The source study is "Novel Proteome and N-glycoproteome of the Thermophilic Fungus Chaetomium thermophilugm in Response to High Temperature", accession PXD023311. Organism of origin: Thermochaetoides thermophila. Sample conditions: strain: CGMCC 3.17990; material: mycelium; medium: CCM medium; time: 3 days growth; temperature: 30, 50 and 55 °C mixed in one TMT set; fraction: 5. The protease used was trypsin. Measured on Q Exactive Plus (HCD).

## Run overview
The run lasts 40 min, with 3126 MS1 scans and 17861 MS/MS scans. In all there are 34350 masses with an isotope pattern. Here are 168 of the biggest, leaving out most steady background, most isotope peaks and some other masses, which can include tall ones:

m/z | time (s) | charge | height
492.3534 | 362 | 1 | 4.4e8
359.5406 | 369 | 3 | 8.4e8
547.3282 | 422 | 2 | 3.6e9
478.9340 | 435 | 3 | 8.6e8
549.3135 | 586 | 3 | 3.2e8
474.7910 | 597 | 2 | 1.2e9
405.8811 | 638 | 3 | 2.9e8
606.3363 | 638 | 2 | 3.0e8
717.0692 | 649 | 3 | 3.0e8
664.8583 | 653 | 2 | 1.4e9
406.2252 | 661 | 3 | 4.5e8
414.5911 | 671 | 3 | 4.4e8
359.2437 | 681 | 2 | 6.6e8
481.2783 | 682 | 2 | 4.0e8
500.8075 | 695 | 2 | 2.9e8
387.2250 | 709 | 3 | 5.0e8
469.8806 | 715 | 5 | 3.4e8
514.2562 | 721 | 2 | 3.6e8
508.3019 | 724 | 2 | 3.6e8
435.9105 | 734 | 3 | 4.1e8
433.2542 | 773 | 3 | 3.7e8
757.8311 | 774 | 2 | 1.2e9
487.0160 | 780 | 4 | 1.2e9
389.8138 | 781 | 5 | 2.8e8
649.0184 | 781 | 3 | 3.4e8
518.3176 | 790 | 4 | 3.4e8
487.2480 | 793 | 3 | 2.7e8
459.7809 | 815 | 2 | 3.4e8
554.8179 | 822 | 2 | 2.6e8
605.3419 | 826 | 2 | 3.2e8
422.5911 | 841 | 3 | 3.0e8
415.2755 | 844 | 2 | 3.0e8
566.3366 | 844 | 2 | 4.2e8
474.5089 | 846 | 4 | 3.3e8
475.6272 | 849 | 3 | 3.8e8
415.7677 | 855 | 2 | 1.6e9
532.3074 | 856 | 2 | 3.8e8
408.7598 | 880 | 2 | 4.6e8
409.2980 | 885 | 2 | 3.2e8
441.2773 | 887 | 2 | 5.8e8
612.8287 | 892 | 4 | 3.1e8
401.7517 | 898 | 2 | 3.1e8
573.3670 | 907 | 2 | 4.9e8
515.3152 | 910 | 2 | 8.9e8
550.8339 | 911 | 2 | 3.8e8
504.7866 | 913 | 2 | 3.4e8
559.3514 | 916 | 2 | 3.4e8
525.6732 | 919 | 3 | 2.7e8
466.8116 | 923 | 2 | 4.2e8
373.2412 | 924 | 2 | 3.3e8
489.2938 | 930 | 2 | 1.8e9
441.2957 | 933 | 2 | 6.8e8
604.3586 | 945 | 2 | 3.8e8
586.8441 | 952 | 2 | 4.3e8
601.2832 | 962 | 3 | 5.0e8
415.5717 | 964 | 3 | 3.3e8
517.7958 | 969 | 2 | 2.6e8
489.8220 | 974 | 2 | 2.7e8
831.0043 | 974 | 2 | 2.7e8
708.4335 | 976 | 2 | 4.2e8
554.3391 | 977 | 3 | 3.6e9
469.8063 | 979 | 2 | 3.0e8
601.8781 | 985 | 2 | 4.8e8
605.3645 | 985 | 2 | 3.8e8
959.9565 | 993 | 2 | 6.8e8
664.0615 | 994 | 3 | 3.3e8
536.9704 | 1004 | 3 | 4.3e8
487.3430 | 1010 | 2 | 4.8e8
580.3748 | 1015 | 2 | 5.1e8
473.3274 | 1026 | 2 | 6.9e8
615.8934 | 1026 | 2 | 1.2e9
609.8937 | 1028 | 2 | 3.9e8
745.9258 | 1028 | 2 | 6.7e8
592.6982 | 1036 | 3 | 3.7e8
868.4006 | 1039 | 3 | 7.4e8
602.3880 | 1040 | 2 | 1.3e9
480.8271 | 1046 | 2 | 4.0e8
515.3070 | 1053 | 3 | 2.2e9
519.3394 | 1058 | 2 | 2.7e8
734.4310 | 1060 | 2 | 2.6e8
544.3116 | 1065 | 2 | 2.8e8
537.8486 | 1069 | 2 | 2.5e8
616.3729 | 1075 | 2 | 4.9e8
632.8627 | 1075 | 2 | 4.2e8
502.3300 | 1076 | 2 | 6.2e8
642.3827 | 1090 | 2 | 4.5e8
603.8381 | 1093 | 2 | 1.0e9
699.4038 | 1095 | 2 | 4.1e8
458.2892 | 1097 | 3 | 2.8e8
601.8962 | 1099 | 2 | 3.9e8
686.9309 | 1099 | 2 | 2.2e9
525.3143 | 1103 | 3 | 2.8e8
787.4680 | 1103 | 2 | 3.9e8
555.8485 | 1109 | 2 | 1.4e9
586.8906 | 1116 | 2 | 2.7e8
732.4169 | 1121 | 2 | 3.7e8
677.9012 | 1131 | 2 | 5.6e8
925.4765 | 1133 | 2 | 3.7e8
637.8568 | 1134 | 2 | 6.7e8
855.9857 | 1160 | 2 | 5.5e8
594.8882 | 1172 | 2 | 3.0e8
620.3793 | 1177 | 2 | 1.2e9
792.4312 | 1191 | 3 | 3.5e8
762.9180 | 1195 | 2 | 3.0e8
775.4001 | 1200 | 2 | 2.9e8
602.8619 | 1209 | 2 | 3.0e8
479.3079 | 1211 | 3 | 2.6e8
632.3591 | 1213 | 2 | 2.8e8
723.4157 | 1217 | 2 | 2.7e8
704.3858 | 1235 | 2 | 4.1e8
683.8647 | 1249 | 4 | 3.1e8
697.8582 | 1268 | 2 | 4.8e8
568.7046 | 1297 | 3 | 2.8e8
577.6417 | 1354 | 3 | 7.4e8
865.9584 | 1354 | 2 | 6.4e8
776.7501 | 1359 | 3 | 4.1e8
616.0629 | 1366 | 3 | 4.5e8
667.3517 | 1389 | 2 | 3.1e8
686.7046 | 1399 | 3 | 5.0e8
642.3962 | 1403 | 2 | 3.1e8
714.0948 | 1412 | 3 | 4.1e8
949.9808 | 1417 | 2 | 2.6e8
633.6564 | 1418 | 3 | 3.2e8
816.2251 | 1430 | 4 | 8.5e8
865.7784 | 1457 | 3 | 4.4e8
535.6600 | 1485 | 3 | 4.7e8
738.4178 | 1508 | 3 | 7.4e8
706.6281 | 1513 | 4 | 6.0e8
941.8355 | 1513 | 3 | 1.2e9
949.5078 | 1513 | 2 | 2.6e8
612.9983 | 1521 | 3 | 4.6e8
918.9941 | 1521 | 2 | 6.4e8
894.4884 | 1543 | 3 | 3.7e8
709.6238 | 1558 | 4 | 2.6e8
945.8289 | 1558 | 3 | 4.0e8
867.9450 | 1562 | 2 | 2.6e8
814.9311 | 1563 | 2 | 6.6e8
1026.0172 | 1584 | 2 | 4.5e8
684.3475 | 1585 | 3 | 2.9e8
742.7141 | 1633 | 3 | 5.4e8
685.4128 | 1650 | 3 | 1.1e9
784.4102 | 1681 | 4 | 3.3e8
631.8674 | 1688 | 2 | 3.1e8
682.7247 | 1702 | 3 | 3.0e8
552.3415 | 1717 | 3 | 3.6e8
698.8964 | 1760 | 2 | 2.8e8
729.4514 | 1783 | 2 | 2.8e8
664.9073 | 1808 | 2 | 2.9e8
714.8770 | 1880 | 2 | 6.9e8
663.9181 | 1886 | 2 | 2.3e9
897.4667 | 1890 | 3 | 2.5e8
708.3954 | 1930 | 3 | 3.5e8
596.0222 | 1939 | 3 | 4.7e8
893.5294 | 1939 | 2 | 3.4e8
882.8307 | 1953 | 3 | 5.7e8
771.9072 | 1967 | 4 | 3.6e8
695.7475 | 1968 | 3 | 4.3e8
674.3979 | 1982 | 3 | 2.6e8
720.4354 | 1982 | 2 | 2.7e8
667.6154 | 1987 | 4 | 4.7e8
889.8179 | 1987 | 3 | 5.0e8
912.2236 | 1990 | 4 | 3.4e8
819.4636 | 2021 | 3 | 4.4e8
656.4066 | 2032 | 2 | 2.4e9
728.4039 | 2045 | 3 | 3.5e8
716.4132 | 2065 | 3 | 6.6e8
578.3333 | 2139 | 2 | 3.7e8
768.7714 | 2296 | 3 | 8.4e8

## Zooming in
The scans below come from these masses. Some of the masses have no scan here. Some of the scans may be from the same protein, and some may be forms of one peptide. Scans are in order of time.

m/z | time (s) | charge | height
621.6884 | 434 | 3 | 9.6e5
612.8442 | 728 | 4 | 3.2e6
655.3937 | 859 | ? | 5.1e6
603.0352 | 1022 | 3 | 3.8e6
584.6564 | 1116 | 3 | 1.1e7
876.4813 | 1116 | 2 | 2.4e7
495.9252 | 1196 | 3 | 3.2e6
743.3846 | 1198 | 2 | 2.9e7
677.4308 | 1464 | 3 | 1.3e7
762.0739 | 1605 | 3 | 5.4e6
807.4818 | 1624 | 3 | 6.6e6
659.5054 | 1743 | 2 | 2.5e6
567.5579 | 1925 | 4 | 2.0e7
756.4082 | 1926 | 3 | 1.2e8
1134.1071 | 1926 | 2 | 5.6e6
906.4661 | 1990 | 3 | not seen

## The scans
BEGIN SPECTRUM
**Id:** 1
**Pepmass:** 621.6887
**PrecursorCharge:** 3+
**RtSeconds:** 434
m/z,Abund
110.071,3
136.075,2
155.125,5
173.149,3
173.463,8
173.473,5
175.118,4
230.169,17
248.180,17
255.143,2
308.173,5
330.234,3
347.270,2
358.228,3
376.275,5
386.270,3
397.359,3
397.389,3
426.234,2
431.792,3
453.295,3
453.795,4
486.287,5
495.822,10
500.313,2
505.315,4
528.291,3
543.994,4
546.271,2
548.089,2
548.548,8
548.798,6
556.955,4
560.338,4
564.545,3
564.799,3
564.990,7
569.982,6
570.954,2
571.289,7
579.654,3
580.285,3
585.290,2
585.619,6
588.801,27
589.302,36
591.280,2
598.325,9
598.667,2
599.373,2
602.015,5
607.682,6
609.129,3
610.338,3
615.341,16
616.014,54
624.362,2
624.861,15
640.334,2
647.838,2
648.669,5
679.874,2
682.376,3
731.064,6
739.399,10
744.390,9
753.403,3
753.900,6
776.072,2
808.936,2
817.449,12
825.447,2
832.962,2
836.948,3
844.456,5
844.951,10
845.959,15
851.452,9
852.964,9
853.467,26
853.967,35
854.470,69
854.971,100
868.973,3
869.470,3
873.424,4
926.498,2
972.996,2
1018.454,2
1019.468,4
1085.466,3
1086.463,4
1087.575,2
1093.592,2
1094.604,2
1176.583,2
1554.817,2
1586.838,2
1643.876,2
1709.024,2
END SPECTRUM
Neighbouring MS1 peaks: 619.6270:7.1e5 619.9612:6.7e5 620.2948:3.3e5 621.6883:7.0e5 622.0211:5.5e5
Matched peaks:
| m/z | ion |
|---|---|
| 376.28 | y1 +K[TMT6plex] |
| 505.32 | y2 +E |
| 431.79 | y3 2+ +K[TMT6plex] |
| 495.82 | y5 2+ +GA |
| 560.34 | y6 2+ +E |
| 624.86 | y7 2+ +E |
| 682.38 | y8 2+ +D |
| 739.40 | y9 2+ +N |
| 386.27 | b1 +[TMT6plex]-R |
| 500.31 | b2 +N |
| 615.34 | b3 +D |
| 308.17 | b3 2+ |
| 744.39 | b4 +E |
| 873.42 | b5 +E |
| 679.87 | b8 2+ +GAK[TMT6plex] |
| 616.01 | precursor-NH3 3+ |
| 230.17 | cleaved tag |
Hits:
* [TMT6plex]-RNDEEGAK[TMT6plex]EK[TMT6plex] (prob. 0.99)
From: Putative 60S ribosomal protein (CTHT_0059140, G0SD68, Chaetomium thermophilum)

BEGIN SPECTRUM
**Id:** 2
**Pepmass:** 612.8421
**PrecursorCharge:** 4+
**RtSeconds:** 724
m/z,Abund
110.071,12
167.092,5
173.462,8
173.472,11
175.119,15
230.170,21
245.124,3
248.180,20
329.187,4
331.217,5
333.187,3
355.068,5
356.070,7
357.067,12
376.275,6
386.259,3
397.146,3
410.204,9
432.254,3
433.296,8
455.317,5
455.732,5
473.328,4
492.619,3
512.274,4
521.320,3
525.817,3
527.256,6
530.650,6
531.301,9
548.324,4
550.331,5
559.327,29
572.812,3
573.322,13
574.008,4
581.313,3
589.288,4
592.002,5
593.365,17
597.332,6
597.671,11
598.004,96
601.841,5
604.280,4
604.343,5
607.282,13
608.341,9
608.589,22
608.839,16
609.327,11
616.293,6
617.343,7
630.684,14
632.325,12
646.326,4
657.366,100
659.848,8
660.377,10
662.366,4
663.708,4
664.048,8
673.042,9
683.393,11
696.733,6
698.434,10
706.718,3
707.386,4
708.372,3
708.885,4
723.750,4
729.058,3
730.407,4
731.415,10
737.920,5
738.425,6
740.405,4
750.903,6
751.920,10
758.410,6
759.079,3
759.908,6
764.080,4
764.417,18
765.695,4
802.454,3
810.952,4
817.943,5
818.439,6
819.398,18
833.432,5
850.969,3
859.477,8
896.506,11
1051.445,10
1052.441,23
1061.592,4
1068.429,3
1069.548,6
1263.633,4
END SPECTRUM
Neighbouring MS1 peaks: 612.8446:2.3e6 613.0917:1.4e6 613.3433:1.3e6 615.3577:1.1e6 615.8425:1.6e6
Matched peaks:
| m/z | ion |
|---|---|
| 175.12 | y1 +R |
| 333.19 | y3 +AS |
| 432.25 | y4 +V |
| 657.37 | y6 +PQ |
| 329.19 | y6 2+ |
| 527.26 | y9 2+ +H[Carbamidomethyl]SD |
| 1263.63 | y11 +PI |
| 632.33 | y11 2+ |
| 810.95 | y12 2+ +K[TMT6plex] |
| 859.48 | y13 2+ +P |
| 573.32 | y13 3+ |
| 630.68 | y15 3+ +TA |
| 706.72 | y17 3+ +ID |
| 331.22 | b1 +[TMT6plex]-T |
| 559.33 | b3 +ID |
| 660.38 | b4 +T |
| 731.42 | b5 +A |
| 593.37 | b7 2+ +PK[TMT6plex] |
| 698.43 | b9 2+ +PI |
| 530.65 | b10 3+ +H[Carbamidomethyl] |
| 896.51 | b12 2+ +SD |
| 598.00 | b12 3+ |
| 673.04 | b14 3+ +PQ |
| 245.12 | y2-NH3 |
| 850.97 | y13-NH3 2+ |
| 608.34 | precursor-H2O 4+ |
| 608.59 | precursor-NH3 4+ |
| 397.15 | H[Carbamidomethyl]SD internal |
| 455.32 | PK[TMT6plex] internal |
| 607.28 | PIH[Carbamidomethyl]SD internal |
| 110.07 | imm. H |
| 230.17 | cleaved tag |
| 608.84 | precursor-NH3 4+ isotope |
Hits:
* [TMT6plex]-TIDTAPK[TMT6plex]PIH[Carbamidomethyl]SDPQVASR (prob. 0.55)
* [TMT6plex]-TIDTAPK[TMT6plex]PIHSD[Carbamidomethyl]PQVASR (prob. 0.15)
The fragments leave the site open.
From: O-methyltransferase C-terminal domain-containing protein (CTHT_0014040, G0S1L6, Chaetomium thermophilum), if the peptide is right

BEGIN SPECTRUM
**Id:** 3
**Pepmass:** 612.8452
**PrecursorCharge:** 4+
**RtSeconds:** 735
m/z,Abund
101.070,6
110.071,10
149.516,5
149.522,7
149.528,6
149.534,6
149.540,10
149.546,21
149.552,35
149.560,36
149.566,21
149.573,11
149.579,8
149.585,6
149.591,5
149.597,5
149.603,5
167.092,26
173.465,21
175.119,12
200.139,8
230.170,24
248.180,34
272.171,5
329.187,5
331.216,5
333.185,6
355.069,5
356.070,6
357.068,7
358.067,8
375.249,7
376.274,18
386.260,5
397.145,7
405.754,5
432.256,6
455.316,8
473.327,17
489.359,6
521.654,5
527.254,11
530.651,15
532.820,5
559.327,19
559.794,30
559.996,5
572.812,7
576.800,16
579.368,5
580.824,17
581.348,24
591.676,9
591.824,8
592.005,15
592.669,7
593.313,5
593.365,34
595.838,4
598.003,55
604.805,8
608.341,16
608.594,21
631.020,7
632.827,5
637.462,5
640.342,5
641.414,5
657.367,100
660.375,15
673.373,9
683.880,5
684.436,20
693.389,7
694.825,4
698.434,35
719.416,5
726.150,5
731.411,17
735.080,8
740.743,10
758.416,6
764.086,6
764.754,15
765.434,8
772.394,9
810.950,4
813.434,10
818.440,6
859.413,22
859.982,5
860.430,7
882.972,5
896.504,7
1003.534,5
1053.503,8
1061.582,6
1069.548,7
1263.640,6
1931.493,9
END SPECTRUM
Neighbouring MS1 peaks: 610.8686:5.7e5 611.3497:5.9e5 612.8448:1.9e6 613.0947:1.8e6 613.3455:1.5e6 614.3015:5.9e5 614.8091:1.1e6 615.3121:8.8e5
Matched peaks:
| m/z | ion |
|---|---|
| 175.12 | y1 +R |
| 333.19 | y3 +AS |
| 432.26 | y4 +V |
| 657.37 | y6 +PQ |
| 329.19 | y6 2+ |
| 772.39 | y7 +D |
| 1053.50 | y9 +H[Carbamidomethyl]S |
| 527.25 | y9 2+ |
| 1263.64 | y11 +PI |
| 810.95 | y12 2+ +K[TMT6plex] |
| 331.22 | b1 +[TMT6plex]-T |
| 559.33 | b3 +ID |
| 660.38 | b4 +T |
| 731.41 | b5 +A |
| 593.37 | b7 2+ +PK[TMT6plex] |
| 698.43 | b9 2+ +PI |
| 530.65 | b10 3+ +H[Carbamidomethyl] |
| 896.50 | b12 2+ +SD |
| 598.00 | b12 3+ |
| 640.34 | y6-NH3 |
| 608.34 | precursor-H2O 4+ |
| 608.59 | precursor-NH3 4+ |
| 397.15 | H[Carbamidomethyl]SD internal |
| 101.07 | imm. Q |
| 110.07 | imm. H |
| 230.17 | cleaved tag |
Hits:
* [TMT6plex]-TIDTAPK[TMT6plex]PIH[Carbamidomethyl]SDPQVASR (prob. 0.90)
From: O-methyltransferase C-terminal domain-containing protein (CTHT_0014040, G0S1L6, Chaetomium thermophilum)

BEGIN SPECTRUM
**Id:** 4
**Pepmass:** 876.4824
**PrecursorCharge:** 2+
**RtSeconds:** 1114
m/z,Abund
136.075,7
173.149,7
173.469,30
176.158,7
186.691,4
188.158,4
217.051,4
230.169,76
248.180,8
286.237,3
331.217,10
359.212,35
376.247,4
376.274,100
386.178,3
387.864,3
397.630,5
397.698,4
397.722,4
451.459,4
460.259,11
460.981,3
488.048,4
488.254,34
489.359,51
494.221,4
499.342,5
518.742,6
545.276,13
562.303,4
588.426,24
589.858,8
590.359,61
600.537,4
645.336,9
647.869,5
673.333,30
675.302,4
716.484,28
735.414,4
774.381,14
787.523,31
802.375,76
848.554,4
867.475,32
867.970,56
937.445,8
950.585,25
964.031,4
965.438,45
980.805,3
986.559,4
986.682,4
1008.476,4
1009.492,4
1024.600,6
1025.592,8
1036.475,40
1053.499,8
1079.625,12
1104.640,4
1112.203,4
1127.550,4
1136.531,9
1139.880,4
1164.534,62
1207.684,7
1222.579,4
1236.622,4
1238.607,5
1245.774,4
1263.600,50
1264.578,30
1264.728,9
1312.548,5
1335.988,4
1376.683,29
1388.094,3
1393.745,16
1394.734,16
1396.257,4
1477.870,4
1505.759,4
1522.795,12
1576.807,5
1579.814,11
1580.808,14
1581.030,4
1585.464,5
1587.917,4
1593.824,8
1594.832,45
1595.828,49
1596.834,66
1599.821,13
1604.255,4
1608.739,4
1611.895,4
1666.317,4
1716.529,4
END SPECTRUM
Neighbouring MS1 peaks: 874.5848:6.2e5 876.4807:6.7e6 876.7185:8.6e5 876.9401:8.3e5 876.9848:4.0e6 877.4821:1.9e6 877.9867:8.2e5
Matched peaks:
| m/z | ion |
|---|---|
| 376.27 | y1 +K[TMT6plex] |
| 489.36 | y2 +I |
| 588.43 | y3 +V |
| 716.48 | y4 +Q |
| 787.52 | y5 +A |
| 950.59 | y6 +Y |
| 1079.63 | y7 +E |
| 1207.68 | y8 +Q |
| 1393.75 | y10 +EG |
| 359.21 | b1 +[TMT6plex]-E |
| 488.25 | b2 +E |
| 545.28 | b3 +G |
| 673.33 | b4 +Q |
| 802.38 | b5 +E |
| 965.44 | b6 +Y |
| 1036.48 | b7 +A |
| 1164.53 | b8 +Q |
| 1263.60 | b9 +V |
| 1376.68 | b10 +I |
| 331.22 | a1 |
| 460.26 | a2 |
| 645.34 | a4 |
| 774.38 | a5 |
| 937.45 | a6 |
| 1008.48 | a7 |
| 867.48 | precursor-H2O 2+ |
| 867.97 | precursor-NH3 2+ |
| 136.08 | imm. Y |
| 230.17 | cleaved tag |
Hits:
* [TMT6plex]-EEGQEYAQVIK[TMT6plex] (prob. 0.99)
From: Eukaryotic translation initiation factor 1A (CTHT_0012590, G0S174, Chaetomium thermophilum)

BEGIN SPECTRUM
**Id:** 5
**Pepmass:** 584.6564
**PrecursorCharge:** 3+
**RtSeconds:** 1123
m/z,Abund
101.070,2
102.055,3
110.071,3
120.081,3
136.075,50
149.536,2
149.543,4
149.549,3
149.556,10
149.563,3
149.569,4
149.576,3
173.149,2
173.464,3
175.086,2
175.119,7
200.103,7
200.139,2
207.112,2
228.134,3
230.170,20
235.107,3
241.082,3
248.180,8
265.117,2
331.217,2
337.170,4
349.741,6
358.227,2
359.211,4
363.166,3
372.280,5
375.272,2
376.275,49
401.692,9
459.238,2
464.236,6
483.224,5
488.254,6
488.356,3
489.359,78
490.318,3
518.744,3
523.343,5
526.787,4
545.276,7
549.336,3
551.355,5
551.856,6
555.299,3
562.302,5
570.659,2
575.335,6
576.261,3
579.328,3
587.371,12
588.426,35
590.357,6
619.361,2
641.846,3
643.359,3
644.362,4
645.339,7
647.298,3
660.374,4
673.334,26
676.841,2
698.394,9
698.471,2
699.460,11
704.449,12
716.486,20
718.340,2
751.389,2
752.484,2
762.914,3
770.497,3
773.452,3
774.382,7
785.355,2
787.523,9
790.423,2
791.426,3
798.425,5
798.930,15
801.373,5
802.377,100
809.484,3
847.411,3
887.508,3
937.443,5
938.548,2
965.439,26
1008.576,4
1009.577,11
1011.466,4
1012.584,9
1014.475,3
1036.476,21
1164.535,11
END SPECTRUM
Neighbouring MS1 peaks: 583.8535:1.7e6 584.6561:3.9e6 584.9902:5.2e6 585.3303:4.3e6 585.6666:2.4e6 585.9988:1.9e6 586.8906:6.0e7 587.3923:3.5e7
Same neutral mass as scan 4, at another charge and at about the same time. The peaks in common include that scan's b6, b7, b8, y1, y2, y3, y4 and y5.
Matched peaks:
| m/z | ion |
|---|---|
| 376.28 | y1 +K[TMT6plex] |
| 489.36 | y2 +I |
| 588.43 | y3 +V |
| 716.49 | y4 +Q |
| 787.52 | y5 +A |
| 359.21 | b1 +[TMT6plex]-E |
| 488.25 | b2 +E |
| 545.28 | b3 +G |
| 673.33 | b4 +Q |
| 802.38 | b5 +E |
| 965.44 | b6 +Y |
| 1036.48 | b7 +A |
| 1164.54 | b8 +Q |
| 698.47 | y4-H2O |
| 699.46 | y4-NH3 |
| 770.50 | y5-NH3 |
| 785.36 | b5-NH3 |
| 331.22 | a1 |
| 645.34 | a4 |
| 774.38 | a5 |
| 937.44 | a6 |
| 200.10 | AQ internal |
| 200.14 | QV-CO internal |
| 207.11 | YA-CO internal |
| 228.13 | QV internal |
| 235.11 | YA internal |
| 363.17 | YAQ internal |
| 101.07 | imm. Q |
| 102.06 | imm. E |
| 136.08 | imm. Y |
| 230.17 | cleaved tag |
Hits:
* [TMT6plex]-EEGQEYAQVIK[TMT6plex] (prob. 0.99)
From: Eukaryotic translation initiation factor 1A (CTHT_0012590, G0S174, Chaetomium thermophilum)

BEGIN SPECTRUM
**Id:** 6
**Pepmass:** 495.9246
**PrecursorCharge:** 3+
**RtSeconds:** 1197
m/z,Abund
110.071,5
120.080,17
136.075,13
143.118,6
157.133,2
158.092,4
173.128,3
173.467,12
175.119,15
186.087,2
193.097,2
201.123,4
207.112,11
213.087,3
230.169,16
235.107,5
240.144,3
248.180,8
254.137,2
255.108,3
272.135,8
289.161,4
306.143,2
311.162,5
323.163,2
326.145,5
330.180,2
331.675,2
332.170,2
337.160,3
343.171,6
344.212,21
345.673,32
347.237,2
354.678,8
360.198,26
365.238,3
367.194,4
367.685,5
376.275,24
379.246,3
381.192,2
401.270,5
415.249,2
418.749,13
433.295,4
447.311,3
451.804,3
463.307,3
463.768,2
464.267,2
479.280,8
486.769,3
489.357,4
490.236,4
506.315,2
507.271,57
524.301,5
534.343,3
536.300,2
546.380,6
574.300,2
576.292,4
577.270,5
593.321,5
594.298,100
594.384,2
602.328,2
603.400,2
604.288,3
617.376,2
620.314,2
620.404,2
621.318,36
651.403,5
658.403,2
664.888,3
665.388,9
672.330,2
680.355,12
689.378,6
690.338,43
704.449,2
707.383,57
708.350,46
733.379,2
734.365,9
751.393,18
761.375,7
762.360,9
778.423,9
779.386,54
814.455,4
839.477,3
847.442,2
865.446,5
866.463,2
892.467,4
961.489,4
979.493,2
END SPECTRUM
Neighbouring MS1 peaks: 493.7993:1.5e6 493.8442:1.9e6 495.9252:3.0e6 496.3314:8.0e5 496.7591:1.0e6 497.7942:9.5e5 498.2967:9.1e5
Matched peaks:
| m/z | ion |
|---|---|
| 175.12 | y1 +R |
| 289.16 | y2 +N |
| 360.20 | y3 +A |
| 254.14 | y4 2+ +F |
| 594.30 | y5 +S |
| 707.38 | y6 +L |
| 778.42 | y7 +A |
| 865.45 | y8 +S |
| 344.21 | b1 +[TMT6plex]-N |
| 507.27 | b2 +Y |
| 621.32 | b3 +N |
| 708.35 | b4 +S |
| 779.39 | b5 +A |
| 892.47 | b6 +L |
| 979.49 | b7 +S |
| 158.09 | y1-NH3 |
| 272.14 | y2-NH3 |
| 343.17 | y3-NH3 |
| 490.24 | y4-NH3 |
| 576.29 | y5-H2O |
| 577.27 | y5-NH3 |
| 689.38 | y6-H2O |
| 847.44 | y8-H2O |
| 604.29 | b3-NH3 |
| 690.34 | b4-H2O |
| 761.38 | b5-H2O |
| 762.36 | b5-NH3 |
| 961.49 | b7-H2O |
| 479.28 | a2 |
| 593.32 | a3 |
| 680.36 | a4 |
| 751.39 | a5 |
| 173.13 | LS-CO internal |
| 186.09 | AN internal |
| 201.12 | LS internal |
| 207.11 | SF-CO internal |
| 235.11 | SF internal |
| 306.14 | SFA internal |
| 120.08 | imm. F |
| 136.08 | imm. Y |
| 230.17 | cleaved tag |
Hits:
* [TMT6plex]-NYNSALSFANR (prob. 0.99)
From: Coatomer subunit alpha (CTHT_0049000, G0SB59, Chaetomium thermophilum)

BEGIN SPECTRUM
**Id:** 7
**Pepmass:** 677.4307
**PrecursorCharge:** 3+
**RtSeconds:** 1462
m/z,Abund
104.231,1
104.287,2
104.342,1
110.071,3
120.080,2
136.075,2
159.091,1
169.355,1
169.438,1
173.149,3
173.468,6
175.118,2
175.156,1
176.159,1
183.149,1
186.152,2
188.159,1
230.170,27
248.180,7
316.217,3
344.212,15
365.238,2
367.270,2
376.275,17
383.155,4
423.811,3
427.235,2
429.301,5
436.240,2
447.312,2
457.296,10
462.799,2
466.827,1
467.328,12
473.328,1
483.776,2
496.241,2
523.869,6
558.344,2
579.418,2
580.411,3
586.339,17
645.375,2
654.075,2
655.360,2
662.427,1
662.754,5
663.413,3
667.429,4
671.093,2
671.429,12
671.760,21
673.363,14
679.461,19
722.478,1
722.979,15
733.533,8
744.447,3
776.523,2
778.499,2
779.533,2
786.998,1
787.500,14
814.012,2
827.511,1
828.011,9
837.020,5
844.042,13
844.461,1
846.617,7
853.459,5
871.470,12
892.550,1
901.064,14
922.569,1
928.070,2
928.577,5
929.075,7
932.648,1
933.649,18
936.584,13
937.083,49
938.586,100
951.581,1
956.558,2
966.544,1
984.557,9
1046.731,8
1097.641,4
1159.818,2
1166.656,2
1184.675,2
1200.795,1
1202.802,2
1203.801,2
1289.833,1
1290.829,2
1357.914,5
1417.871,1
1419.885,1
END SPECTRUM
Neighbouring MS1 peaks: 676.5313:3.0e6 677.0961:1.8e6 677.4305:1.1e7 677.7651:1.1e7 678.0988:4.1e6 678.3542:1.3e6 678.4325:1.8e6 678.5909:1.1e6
Matched peaks:
| m/z | ion |
|---|---|
| 376.28 | y1 +K[TMT6plex] |
| 733.53 | y2 +K[TMT6plex] |
| 367.27 | y2 2+ |
| 846.62 | y3 +L |
| 423.81 | y3 2+ |
| 933.65 | y4 +S |
| 467.33 | y4 2+ |
| 1046.73 | y5 +L |
| 523.87 | y5 2+ |
| 1159.82 | y6 +L |
| 580.41 | y6 2+ |
| 1357.91 | y8 +PT |
| 679.46 | y8 2+ |
| 722.98 | y9 2+ +S |
| 787.50 | y10 2+ +E |
| 844.04 | y11 2+ +I |
| 344.21 | b1 +[TMT6plex]-N |
| 457.30 | b2 +I |
| 586.34 | b3 +E |
| 871.47 | b6 +SPT |
| 984.56 | b7 +L |
| 1097.64 | b8 +L |
| 1184.68 | b9 +S |
| 828.01 | b11 2+ +LK[TMT6plex] |
| 778.50 | y10-H2O 2+ |
| 655.36 | b4-H2O |
| 853.46 | b6-H2O |
| 966.54 | b7-H2O |
| 1166.66 | b9-H2O |
| 316.22 | a1 |
| 429.30 | a2 |
| 558.34 | a3 |
| 956.56 | a7 |
| 671.43 | precursor-H2O 3+ |
| 671.76 | precursor-NH3 3+ |
| 230.17 | cleaved tag |
Hits:
* [TMT6plex]-NIESPTLLSLK[TMT6plex]K[TMT6plex] (prob. 0.99)
From: Coatomer subunit alpha (CTHT_0049000, G0SB59, Chaetomium thermophilum)

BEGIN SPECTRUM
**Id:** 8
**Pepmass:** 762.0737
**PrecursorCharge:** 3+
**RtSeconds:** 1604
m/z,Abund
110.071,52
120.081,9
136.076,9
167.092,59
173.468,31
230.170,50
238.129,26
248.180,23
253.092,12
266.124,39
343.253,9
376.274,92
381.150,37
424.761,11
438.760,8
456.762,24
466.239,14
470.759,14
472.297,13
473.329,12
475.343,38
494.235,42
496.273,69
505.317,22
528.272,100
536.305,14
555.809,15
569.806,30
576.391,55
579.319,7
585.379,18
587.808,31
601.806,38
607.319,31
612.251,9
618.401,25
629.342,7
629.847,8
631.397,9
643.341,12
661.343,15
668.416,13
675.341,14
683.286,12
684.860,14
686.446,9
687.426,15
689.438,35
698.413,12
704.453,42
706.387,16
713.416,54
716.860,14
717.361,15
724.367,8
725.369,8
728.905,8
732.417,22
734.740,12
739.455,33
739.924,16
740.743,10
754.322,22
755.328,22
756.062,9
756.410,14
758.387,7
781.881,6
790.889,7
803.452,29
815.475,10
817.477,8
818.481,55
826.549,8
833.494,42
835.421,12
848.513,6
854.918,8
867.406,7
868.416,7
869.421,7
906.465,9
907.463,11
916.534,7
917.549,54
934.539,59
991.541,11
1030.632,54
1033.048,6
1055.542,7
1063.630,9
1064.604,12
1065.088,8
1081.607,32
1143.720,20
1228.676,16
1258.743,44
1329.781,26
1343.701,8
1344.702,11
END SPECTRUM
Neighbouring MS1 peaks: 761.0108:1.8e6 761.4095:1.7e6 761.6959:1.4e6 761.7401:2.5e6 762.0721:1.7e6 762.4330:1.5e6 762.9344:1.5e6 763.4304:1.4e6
Matched peaks:
| m/z | ion |
|---|---|
| 376.27 | y1 +K[TMT6plex] |
| 475.34 | y2 +V |
| 576.39 | y3 +T |
| 704.45 | y4 +Q |
| 833.49 | y5 +E |
| 934.54 | y6 +T |
| 1081.61 | y7 +F |
| 1228.68 | y8 +F |
| 1343.70 | y9 +D |
| 906.47 | y13 2+ |
| 343.25 | b1 +[TMT6plex]-I |
| 472.30 | b2 +E |
| 585.38 | b3 +L |
| 732.42 | b4 +M[Oxidation] |
| 803.45 | b5 +A |
| 470.76 | b6 2+ +H |
| 1055.54 | b7 +D |
| 528.27 | b7 2+ |
| 601.81 | b8 2+ +F |
| 675.34 | b9 2+ +F |
| 687.43 | y4-NH3 |
| 815.48 | y5-H2O |
| 916.53 | y6-H2O |
| 668.42 | b4-CH4SO |
| 739.46 | b5-CH4SO |
| 991.54 | b7-CH4SO |
| 716.86 | b10-H2O 2+ |
| 756.06 | precursor-NH3 3+ |
| 110.07 | imm. H |
| 120.08 | imm. F |
| 230.17 | cleaved tag |
| 717.36 | b10-H2O 2+ isotope |
| 1344.70 | y9 isotope |
Hits:
* [TMT6plex]-IELM[Oxidation]AHDFFTEQTVK[TMT6plex] picked at isotope +1 (prob. 0.99)
From: O-methyltransferase C-terminal domain-containing protein (CTHT_0014040, G0S1L6, Chaetomium thermophilum)

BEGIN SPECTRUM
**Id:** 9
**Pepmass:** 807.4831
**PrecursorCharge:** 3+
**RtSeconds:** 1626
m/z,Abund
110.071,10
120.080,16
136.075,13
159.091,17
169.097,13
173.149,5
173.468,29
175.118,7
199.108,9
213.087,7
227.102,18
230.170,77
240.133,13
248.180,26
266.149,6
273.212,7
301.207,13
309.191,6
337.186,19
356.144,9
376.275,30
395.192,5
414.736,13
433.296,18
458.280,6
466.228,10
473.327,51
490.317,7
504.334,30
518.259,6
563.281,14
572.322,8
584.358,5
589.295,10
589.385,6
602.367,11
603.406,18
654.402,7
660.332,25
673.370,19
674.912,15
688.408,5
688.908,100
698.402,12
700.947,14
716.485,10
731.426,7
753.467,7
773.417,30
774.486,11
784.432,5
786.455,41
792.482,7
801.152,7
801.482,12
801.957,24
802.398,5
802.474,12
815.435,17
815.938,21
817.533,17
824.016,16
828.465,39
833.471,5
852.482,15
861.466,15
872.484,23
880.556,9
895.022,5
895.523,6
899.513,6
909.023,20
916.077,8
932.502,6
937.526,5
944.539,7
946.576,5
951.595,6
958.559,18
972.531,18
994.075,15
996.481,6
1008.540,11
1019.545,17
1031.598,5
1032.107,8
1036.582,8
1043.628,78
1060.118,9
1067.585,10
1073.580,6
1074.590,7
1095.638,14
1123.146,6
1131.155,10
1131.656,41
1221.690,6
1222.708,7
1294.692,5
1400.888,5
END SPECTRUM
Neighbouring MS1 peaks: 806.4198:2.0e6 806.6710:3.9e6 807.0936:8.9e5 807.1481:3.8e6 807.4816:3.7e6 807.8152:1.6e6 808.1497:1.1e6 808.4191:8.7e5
Matched peaks:
| m/z | ion |
|---|---|
| 376.28 | y1 +K[TMT6plex] |
| 433.30 | y2 +G |
| 504.33 | y3 +A |
| 603.41 | y4 +V |
| 716.49 | y5 +L |
| 817.53 | y6 +T |
| 946.58 | y7 +E |
| 1043.63 | y8 +P |
| 1400.89 | y9 +K[TMT6plex] |
| 700.95 | y9 2+ |
| 774.49 | y10 2+ +F |
| 824.02 | y11 2+ +V |
| 880.56 | y12 2+ +I |
| 916.08 | y13 2+ +A |
| 951.60 | y14 2+ +A |
| 1060.12 | y16 2+ +GC[Carbamidomethyl] |
| 301.21 | b1 +[TMT6plex]-A |
| 518.26 | b3 +GC[Carbamidomethyl] |
| 589.30 | b4 +A |
| 660.33 | b5 +A |
| 773.42 | b6 +I |
| 872.48 | b7 +V |
| 1019.55 | b8 +F |
| 688.91 | b9 2+ +K[TMT6plex] |
| 801.96 | b11 2+ +PE |
| 852.48 | b12 2+ +T |
| 909.02 | b13 2+ +L |
| 958.56 | b14 2+ +V |
| 994.08 | b15 2+ +A |
| 273.21 | a1 |
| 801.15 | precursor-H2O 3+ |
| 199.11 | PE-CO internal |
| 227.10 | PE internal |
| 584.36 | K[TMT6plex]PE internal |
| 731.43 | FK[TMT6plex]PE internal |
| 120.08 | imm. F |
| 230.17 | cleaved tag |
| 801.48 | precursor-H2O 3+ isotope |
Hits:
* [TMT6plex]-AGC[Carbamidomethyl]AAIVFK[TMT6plex]PETLVAGK[TMT6plex] picked at isotope +1 (prob. 0.99)
From: Very long-chain fatty acid transport protein (CTHT_0047700, G0SAT4, Chaetomium thermophilum)

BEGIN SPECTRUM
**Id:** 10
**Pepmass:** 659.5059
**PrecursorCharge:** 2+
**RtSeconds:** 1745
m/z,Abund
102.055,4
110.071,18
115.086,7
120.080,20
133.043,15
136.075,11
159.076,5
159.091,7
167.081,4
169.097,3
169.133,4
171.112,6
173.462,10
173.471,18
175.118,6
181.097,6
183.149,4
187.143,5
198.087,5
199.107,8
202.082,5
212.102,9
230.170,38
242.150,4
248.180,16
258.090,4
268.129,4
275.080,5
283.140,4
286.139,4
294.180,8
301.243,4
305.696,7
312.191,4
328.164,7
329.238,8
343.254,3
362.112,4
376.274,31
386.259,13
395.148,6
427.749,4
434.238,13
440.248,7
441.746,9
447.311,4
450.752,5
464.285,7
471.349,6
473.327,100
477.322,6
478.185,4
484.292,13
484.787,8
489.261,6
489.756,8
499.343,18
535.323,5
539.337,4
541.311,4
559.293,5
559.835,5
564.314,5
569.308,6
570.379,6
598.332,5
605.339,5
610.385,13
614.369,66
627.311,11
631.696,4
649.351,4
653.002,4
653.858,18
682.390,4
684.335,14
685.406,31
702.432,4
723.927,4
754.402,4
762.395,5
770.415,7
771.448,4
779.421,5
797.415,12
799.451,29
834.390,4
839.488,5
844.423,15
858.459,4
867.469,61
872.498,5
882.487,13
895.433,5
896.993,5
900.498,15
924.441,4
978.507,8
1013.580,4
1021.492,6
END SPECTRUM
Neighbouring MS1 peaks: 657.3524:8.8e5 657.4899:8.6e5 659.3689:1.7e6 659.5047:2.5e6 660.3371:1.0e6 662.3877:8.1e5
Matched peaks: nothing assigned
Hits: unidentified

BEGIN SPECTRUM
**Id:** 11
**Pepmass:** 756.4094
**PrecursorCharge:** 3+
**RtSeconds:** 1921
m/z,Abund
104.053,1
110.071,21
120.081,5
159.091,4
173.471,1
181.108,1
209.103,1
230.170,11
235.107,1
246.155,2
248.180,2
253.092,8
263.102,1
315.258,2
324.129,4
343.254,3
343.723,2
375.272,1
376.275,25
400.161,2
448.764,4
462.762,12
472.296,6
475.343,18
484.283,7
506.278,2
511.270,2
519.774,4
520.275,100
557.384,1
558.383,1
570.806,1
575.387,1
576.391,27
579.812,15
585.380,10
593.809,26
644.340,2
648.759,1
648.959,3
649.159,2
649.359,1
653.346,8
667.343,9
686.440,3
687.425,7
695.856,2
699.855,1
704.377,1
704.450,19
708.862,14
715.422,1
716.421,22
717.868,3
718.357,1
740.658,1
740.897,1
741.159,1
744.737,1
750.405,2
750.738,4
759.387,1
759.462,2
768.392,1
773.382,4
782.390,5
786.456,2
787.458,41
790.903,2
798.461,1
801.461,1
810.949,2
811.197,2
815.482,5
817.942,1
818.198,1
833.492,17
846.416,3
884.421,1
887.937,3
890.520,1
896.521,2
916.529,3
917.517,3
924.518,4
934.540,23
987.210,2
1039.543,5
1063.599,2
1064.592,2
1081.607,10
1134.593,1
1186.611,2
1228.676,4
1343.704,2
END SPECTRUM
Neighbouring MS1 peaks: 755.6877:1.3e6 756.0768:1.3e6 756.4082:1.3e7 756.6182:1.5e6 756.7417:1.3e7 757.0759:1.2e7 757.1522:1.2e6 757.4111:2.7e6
Matched peaks:
| m/z | ion |
|---|---|
| 376.28 | y1 +K[TMT6plex] |
| 475.34 | y2 +V |
| 576.39 | y3 +T |
| 704.45 | y4 +Q |
| 833.49 | y5 +E |
| 934.54 | y6 +T |
| 1081.61 | y7 +F |
| 1228.68 | y8 +F |
| 1343.70 | y9 +D |
| 343.25 | b1 +[TMT6plex]-I |
| 472.30 | b2 +E |
| 585.38 | b3 +L |
| 716.42 | b4 +M |
| 787.46 | b5 +A |
| 924.52 | b6 +H |
| 462.76 | b6 2+ |
| 1039.54 | b7 +D |
| 520.28 | b7 2+ |
| 1186.61 | b8 +F |
| 593.81 | b8 2+ |
| 667.34 | b9 2+ +F |
| 717.87 | b10 2+ +T |
| 782.39 | b11 2+ +E |
| 846.42 | b12 2+ +Q |
| 558.38 | y3-H2O |
| 686.44 | y4-H2O |
| 687.43 | y4-NH3 |
| 343.72 | y4-H2O 2+ |
| 815.48 | y5-H2O |
| 916.53 | y6-H2O |
| 917.52 | y6-NH3 |
| 1063.60 | y7-H2O |
| 511.27 | b7-H2O 2+ |
| 708.86 | b10-H2O 2+ |
| 773.38 | b11-H2O 2+ |
| 887.94 | b13-H2O 2+ |
| 315.26 | a1 |
| 557.38 | a3 |
| 759.46 | a5 |
| 896.52 | a6 |
| 750.41 | precursor-H2O 3+ |
| 750.74 | precursor-NH3 3+ |
| 181.11 | AH-CO internal |
| 209.10 | AH internal |
| 235.11 | DF-CO internal |
| 253.09 | HD internal |
| 263.10 | DF internal |
| 324.13 | AHD internal |
| 400.16 | HDF internal |
| 104.05 | imm. M |
| 110.07 | imm. H |
| 120.08 | imm. F |
| 230.17 | cleaved tag |
Hits:
* [TMT6plex]-IELMAHDFFTEQTVK[TMT6plex] (prob. 0.99)
From: O-methyltransferase C-terminal domain-containing protein (CTHT_0014040, G0S1L6, Chaetomium thermophilum)

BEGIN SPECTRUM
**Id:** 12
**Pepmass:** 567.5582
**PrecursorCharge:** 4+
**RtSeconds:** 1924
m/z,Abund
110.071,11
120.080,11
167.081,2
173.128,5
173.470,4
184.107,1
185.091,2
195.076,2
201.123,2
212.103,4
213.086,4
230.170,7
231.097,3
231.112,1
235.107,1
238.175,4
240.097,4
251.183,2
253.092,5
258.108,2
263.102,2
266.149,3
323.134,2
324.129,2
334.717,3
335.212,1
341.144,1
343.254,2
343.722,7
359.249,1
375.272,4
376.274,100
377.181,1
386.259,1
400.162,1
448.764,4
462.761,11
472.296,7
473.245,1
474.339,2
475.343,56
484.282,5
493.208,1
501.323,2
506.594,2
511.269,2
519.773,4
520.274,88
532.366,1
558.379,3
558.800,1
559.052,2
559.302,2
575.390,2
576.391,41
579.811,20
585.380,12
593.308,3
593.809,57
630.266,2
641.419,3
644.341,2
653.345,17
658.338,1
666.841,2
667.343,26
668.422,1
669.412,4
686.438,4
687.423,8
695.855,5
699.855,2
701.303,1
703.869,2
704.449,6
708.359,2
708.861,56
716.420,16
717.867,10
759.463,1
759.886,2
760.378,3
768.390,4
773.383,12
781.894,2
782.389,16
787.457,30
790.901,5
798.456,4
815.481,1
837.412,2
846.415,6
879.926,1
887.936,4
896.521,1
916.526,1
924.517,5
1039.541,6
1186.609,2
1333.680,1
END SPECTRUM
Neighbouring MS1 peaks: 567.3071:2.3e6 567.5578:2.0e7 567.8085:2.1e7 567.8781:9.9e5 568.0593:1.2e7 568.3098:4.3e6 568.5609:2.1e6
The same neutral mass as scan 11, in a different charge state and at about the same time. Recurring here: that scan's b9 2+, b10 2+, b11 2+, b12 2+, y1, y2, y3 and y4.
Matched peaks:
| m/z | ion |
|---|---|
| 376.27 | y1 +K[TMT6plex] |
| 475.34 | y2 +V |
| 238.18 | y2 2+ |
| 576.39 | y3 +T |
| 704.45 | y4 +Q |
| 343.25 | b1 +[TMT6plex]-I |
| 472.30 | b2 +E |
| 585.38 | b3 +L |
| 716.42 | b4 +M |
| 787.46 | b5 +A |
| 924.52 | b6 +H |
| 462.76 | b6 2+ |
| 1039.54 | b7 +D |
| 520.27 | b7 2+ |
| 1186.61 | b8 +F |
| 593.81 | b8 2+ |
| 1333.68 | b9 +F |
| 667.34 | b9 2+ |
| 717.87 | b10 2+ +T |
| 782.39 | b11 2+ +E |
| 846.42 | b12 2+ +Q |
| 359.25 | y1-NH3 |
| 558.38 | y3-H2O |
| 686.44 | y4-H2O |
| 687.42 | y4-NH3 |
| 343.72 | y4-H2O 2+ |
| 815.48 | y5-H2O |
| 916.53 | y6-H2O |
| 511.27 | b7-H2O 2+ |
| 658.34 | b9-H2O 2+ |
| 708.86 | b10-H2O 2+ |
| 773.38 | b11-H2O 2+ |
| 837.41 | b12-H2O 2+ |
| 887.94 | b13-H2O 2+ |
| 759.46 | a5 |
| 896.52 | a6 |
| 173.13 | TV-CO internal |
| 201.12 | TV internal |
| 213.09 | TE-H2O internal |
| 231.10 | TE internal |
| 235.11 | DF-CO internal |
| 240.10 | EQ-H2O internal |
| 253.09 | HD internal |
| 258.11 | EQ internal |
| 263.10 | DF internal |
| 324.13 | AHD internal |
| 400.16 | HDF internal |
| 110.07 | imm. H |
| 120.08 | imm. F |
| 230.17 | cleaved tag |
Hits:
* [TMT6plex]-IELMAHDFFTEQTVK[TMT6plex] (prob. 0.99)
From: O-methyltransferase C-terminal domain-containing protein (CTHT_0014040, G0S1L6, Chaetomium thermophilum)

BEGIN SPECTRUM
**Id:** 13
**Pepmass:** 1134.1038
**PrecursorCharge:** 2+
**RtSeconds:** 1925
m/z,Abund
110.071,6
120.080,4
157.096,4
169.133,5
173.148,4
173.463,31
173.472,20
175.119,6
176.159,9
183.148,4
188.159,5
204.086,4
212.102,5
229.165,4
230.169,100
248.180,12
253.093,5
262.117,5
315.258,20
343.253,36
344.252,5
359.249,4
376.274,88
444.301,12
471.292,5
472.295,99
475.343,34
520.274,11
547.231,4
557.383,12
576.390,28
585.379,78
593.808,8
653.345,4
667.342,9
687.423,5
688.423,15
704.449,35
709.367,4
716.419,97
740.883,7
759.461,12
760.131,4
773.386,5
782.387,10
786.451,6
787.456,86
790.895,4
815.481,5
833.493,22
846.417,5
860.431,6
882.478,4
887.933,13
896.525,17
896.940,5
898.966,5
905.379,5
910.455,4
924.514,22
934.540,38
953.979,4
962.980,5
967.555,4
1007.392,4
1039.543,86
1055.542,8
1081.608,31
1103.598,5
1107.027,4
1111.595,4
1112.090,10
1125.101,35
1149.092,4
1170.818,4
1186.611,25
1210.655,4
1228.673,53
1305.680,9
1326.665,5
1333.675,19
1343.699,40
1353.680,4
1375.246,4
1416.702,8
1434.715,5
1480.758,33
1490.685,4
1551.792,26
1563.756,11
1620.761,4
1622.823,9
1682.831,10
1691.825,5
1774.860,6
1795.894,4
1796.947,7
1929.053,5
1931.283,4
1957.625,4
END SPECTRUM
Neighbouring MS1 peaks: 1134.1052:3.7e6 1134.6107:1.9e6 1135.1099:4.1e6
Same neutral mass as scan 12, at another charge and at about the same time. The peaks in common include that scan's b9, b9 2+, b11 2+, b12 2+, y1, y2, y3 and y4.
Matched peaks:
| m/z | ion |
|---|---|
| 376.27 | y1 +K[TMT6plex] |
| 475.34 | y2 +V |
| 576.39 | y3 +T |
| 704.45 | y4 +Q |
| 833.49 | y5 +E |
| 934.54 | y6 +T |
| 1081.61 | y7 +F |
| 1228.67 | y8 +F |
| 1343.70 | y9 +D |
| 1480.76 | y10 +H |
| 740.88 | y10 2+ |
| 1551.79 | y11 +A |
| 1682.83 | y12 +M |
| 962.98 | y14 2+ +EL |
| 343.25 | b1 +[TMT6plex]-I |
| 472.30 | b2 +E |
| 585.38 | b3 +L |
| 716.42 | b4 +M |
| 787.46 | b5 +A |
| 924.51 | b6 +H |
| 1039.54 | b7 +D |
| 520.27 | b7 2+ |
| 1186.61 | b8 +F |
| 593.81 | b8 2+ |
| 1333.68 | b9 +F |
| 667.34 | b9 2+ |
| 1434.72 | b10 +T |
| 1563.76 | b11 +E |
| 782.39 | b11 2+ |
| 1691.83 | b12 +Q |
| 846.42 | b12 2+ |
| 896.94 | b13 2+ +T |
| 359.25 | y1-NH3 |
| 687.42 | y4-NH3 |
| 815.48 | y5-H2O |
| 1210.66 | y8-H2O |
| 1326.67 | y9-NH3 |
| 953.98 | y14-H2O 2+ |
| 1416.70 | b10-H2O |
| 773.39 | b11-H2O 2+ |
| 1774.86 | b13-H2O |
| 887.93 | b13-H2O 2+ |
| 315.26 | a1 |
| 444.30 | a2 |
| 557.38 | a3 |
| 688.42 | a4 |
| 759.46 | a5 |
| 896.53 | a6 |
| 1305.68 | a9 |
| 1125.10 | precursor-H2O 2+ |
| 253.09 | HD internal |
| 547.23 | HDFF internal |
| 110.07 | imm. H |
| 120.08 | imm. F |
| 230.17 | cleaved tag |
Hits:
* [TMT6plex]-IELMAHDFFTEQTVK[TMT6plex] (prob. 0.99)
From: O-methyltransferase C-terminal domain-containing protein (CTHT_0014040, G0S1L6, Chaetomium thermophilum)

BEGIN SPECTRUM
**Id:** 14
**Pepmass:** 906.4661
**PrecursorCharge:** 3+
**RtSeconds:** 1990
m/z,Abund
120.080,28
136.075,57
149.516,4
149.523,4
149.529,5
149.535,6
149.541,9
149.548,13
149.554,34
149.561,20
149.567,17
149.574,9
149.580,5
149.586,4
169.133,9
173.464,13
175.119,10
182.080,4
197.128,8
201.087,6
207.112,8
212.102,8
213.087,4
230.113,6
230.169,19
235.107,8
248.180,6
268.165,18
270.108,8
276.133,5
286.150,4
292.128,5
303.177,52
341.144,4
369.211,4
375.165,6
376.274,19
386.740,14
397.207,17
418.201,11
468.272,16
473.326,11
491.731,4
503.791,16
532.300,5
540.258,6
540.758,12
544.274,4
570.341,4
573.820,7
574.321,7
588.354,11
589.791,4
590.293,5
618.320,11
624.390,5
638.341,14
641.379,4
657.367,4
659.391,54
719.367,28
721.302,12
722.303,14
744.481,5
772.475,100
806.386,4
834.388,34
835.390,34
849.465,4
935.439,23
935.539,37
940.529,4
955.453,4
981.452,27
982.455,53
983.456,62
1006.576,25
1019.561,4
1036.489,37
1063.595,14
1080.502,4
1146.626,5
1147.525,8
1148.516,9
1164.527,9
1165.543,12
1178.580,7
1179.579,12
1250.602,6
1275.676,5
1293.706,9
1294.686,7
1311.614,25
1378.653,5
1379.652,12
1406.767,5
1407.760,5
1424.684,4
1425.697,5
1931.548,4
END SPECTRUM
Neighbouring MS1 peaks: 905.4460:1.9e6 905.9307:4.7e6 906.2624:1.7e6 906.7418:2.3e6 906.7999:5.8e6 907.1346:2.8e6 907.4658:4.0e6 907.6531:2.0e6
Matched peaks:
| m/z | ion |
|---|---|
| 175.12 | y1 +R |
| 303.18 | y2 +Q |
| 418.20 | y3 +D |
| 618.32 | y5 +SL |
| 719.37 | y6 +T |
| 834.39 | y7 +D |
| 935.44 | y8 +T |
| 1036.49 | y9 +T |
| 1311.61 | y11 +FQ |
| 588.35 | b4 |
| 659.39 | b5 +A |
| 772.48 | b6 +I |
| 935.54 | b7 +Y |
| 1006.58 | b8 +A |
| 1063.60 | b9 +G |
| 1406.77 | b12 +TEL |
| 286.15 | y2-NH3 |
| 1147.53 | y10-NH3 |
| 570.34 | b4-H2O |
| 641.38 | b5-H2O |
| 1146.63 | b10-H2O |
| 1275.68 | b11-H2O |
| 473.33 | a3 |
| 744.48 | a6 |
| 207.11 | YA-CO internal |
| 212.10 | QT-H2O internal |
| 230.11 | QT internal |
| 235.11 | YA internal |
| 276.13 | FQ internal |
| 292.13 | YAG internal |
| 120.08 | imm. F |
| 136.08 | imm. Y |
| 230.17 | cleaved tag |
| 835.39 | y7 isotope |
| 1407.76 | b12 isotope |
Hits:
* [TMT6plex]-ASLSAIYAGTELFQTTDTSLDQR (prob. 0.99)
From: Ubiquinone biosynthesis protein (CTHT_0048540, G0SB15, Chaetomium thermophilum)

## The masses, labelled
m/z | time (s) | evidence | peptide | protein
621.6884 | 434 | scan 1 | [TMT6plex]-RNDEEGAK[TMT6plex]EK[TMT6plex] | Putative 60S ribosomal protein (G0SD68)
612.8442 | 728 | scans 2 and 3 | [TMT6plex]-TIDTAPK[TMT6plex]PIH[Carbamidomethyl]SDPQVASR | O-methyltransferase C-terminal domain-containing protein (G0S1L6)
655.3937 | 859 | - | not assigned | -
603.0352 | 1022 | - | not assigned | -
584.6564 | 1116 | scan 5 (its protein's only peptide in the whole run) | [TMT6plex]-EEGQEYAQVIK[TMT6plex] | Eukaryotic translation initiation factor 1A (G0S174) (rests on one peptide)
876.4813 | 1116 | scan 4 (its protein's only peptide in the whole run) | [TMT6plex]-EEGQEYAQVIK[TMT6plex] | Eukaryotic translation initiation factor 1A (G0S174) (rests on one peptide)
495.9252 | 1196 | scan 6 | [TMT6plex]-NYNSALSFANR | Coatomer subunit alpha (G0SB59)
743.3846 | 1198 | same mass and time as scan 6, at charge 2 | [TMT6plex]-NYNSALSFANR | Coatomer subunit alpha (G0SB59)
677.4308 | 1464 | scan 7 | [TMT6plex]-NIESPTLLSLK[TMT6plex]K[TMT6plex] | Coatomer subunit alpha (G0SB59)
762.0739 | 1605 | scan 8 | [TMT6plex]-IELM[Oxidation]AHDFFTEQTVK[TMT6plex] picked at isotope +1 | O-methyltransferase C-terminal domain-containing protein (G0S1L6)
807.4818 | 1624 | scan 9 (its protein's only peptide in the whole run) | [TMT6plex]-AGC[Carbamidomethyl]AAIVFK[TMT6plex]PETLVAGK[TMT6plex] picked at isotope +1 | Very long-chain fatty acid transport protein (G0SAT4) (rests on one peptide)
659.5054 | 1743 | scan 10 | not assigned | -
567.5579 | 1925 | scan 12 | [TMT6plex]-IELMAHDFFTEQTVK[TMT6plex] | O-methyltransferase C-terminal domain-containing protein (G0S1L6)
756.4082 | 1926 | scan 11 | [TMT6plex]-IELMAHDFFTEQTVK[TMT6plex] | O-methyltransferase C-terminal domain-containing protein (G0S1L6)
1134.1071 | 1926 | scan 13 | [TMT6plex]-IELMAHDFFTEQTVK[TMT6plex] | O-methyltransferase C-terminal domain-containing protein (G0S1L6)
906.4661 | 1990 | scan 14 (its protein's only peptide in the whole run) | [TMT6plex]-ASLSAIYAGTELFQTTDTSLDQR | Ubiquinone biosynthesis protein (G0SB15) (rests on one peptide)

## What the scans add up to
- Scans 3, 8, 11, 12 and 13: 2 peptides of O-methyltransferase C-terminal domain-containing protein (CTHT_0014040, G0S1L6, Chaetomium thermophilum). These scans cover residues 369-401 of its 523 residues. Scan 2 may belong here too.
- Scans 6 and 7: 2 peptides of Coatomer subunit alpha (CTHT_0049000, G0SB59, Chaetomium thermophilum). These scans cover residues 355-366 and 1109-1119 of its 1212 residues.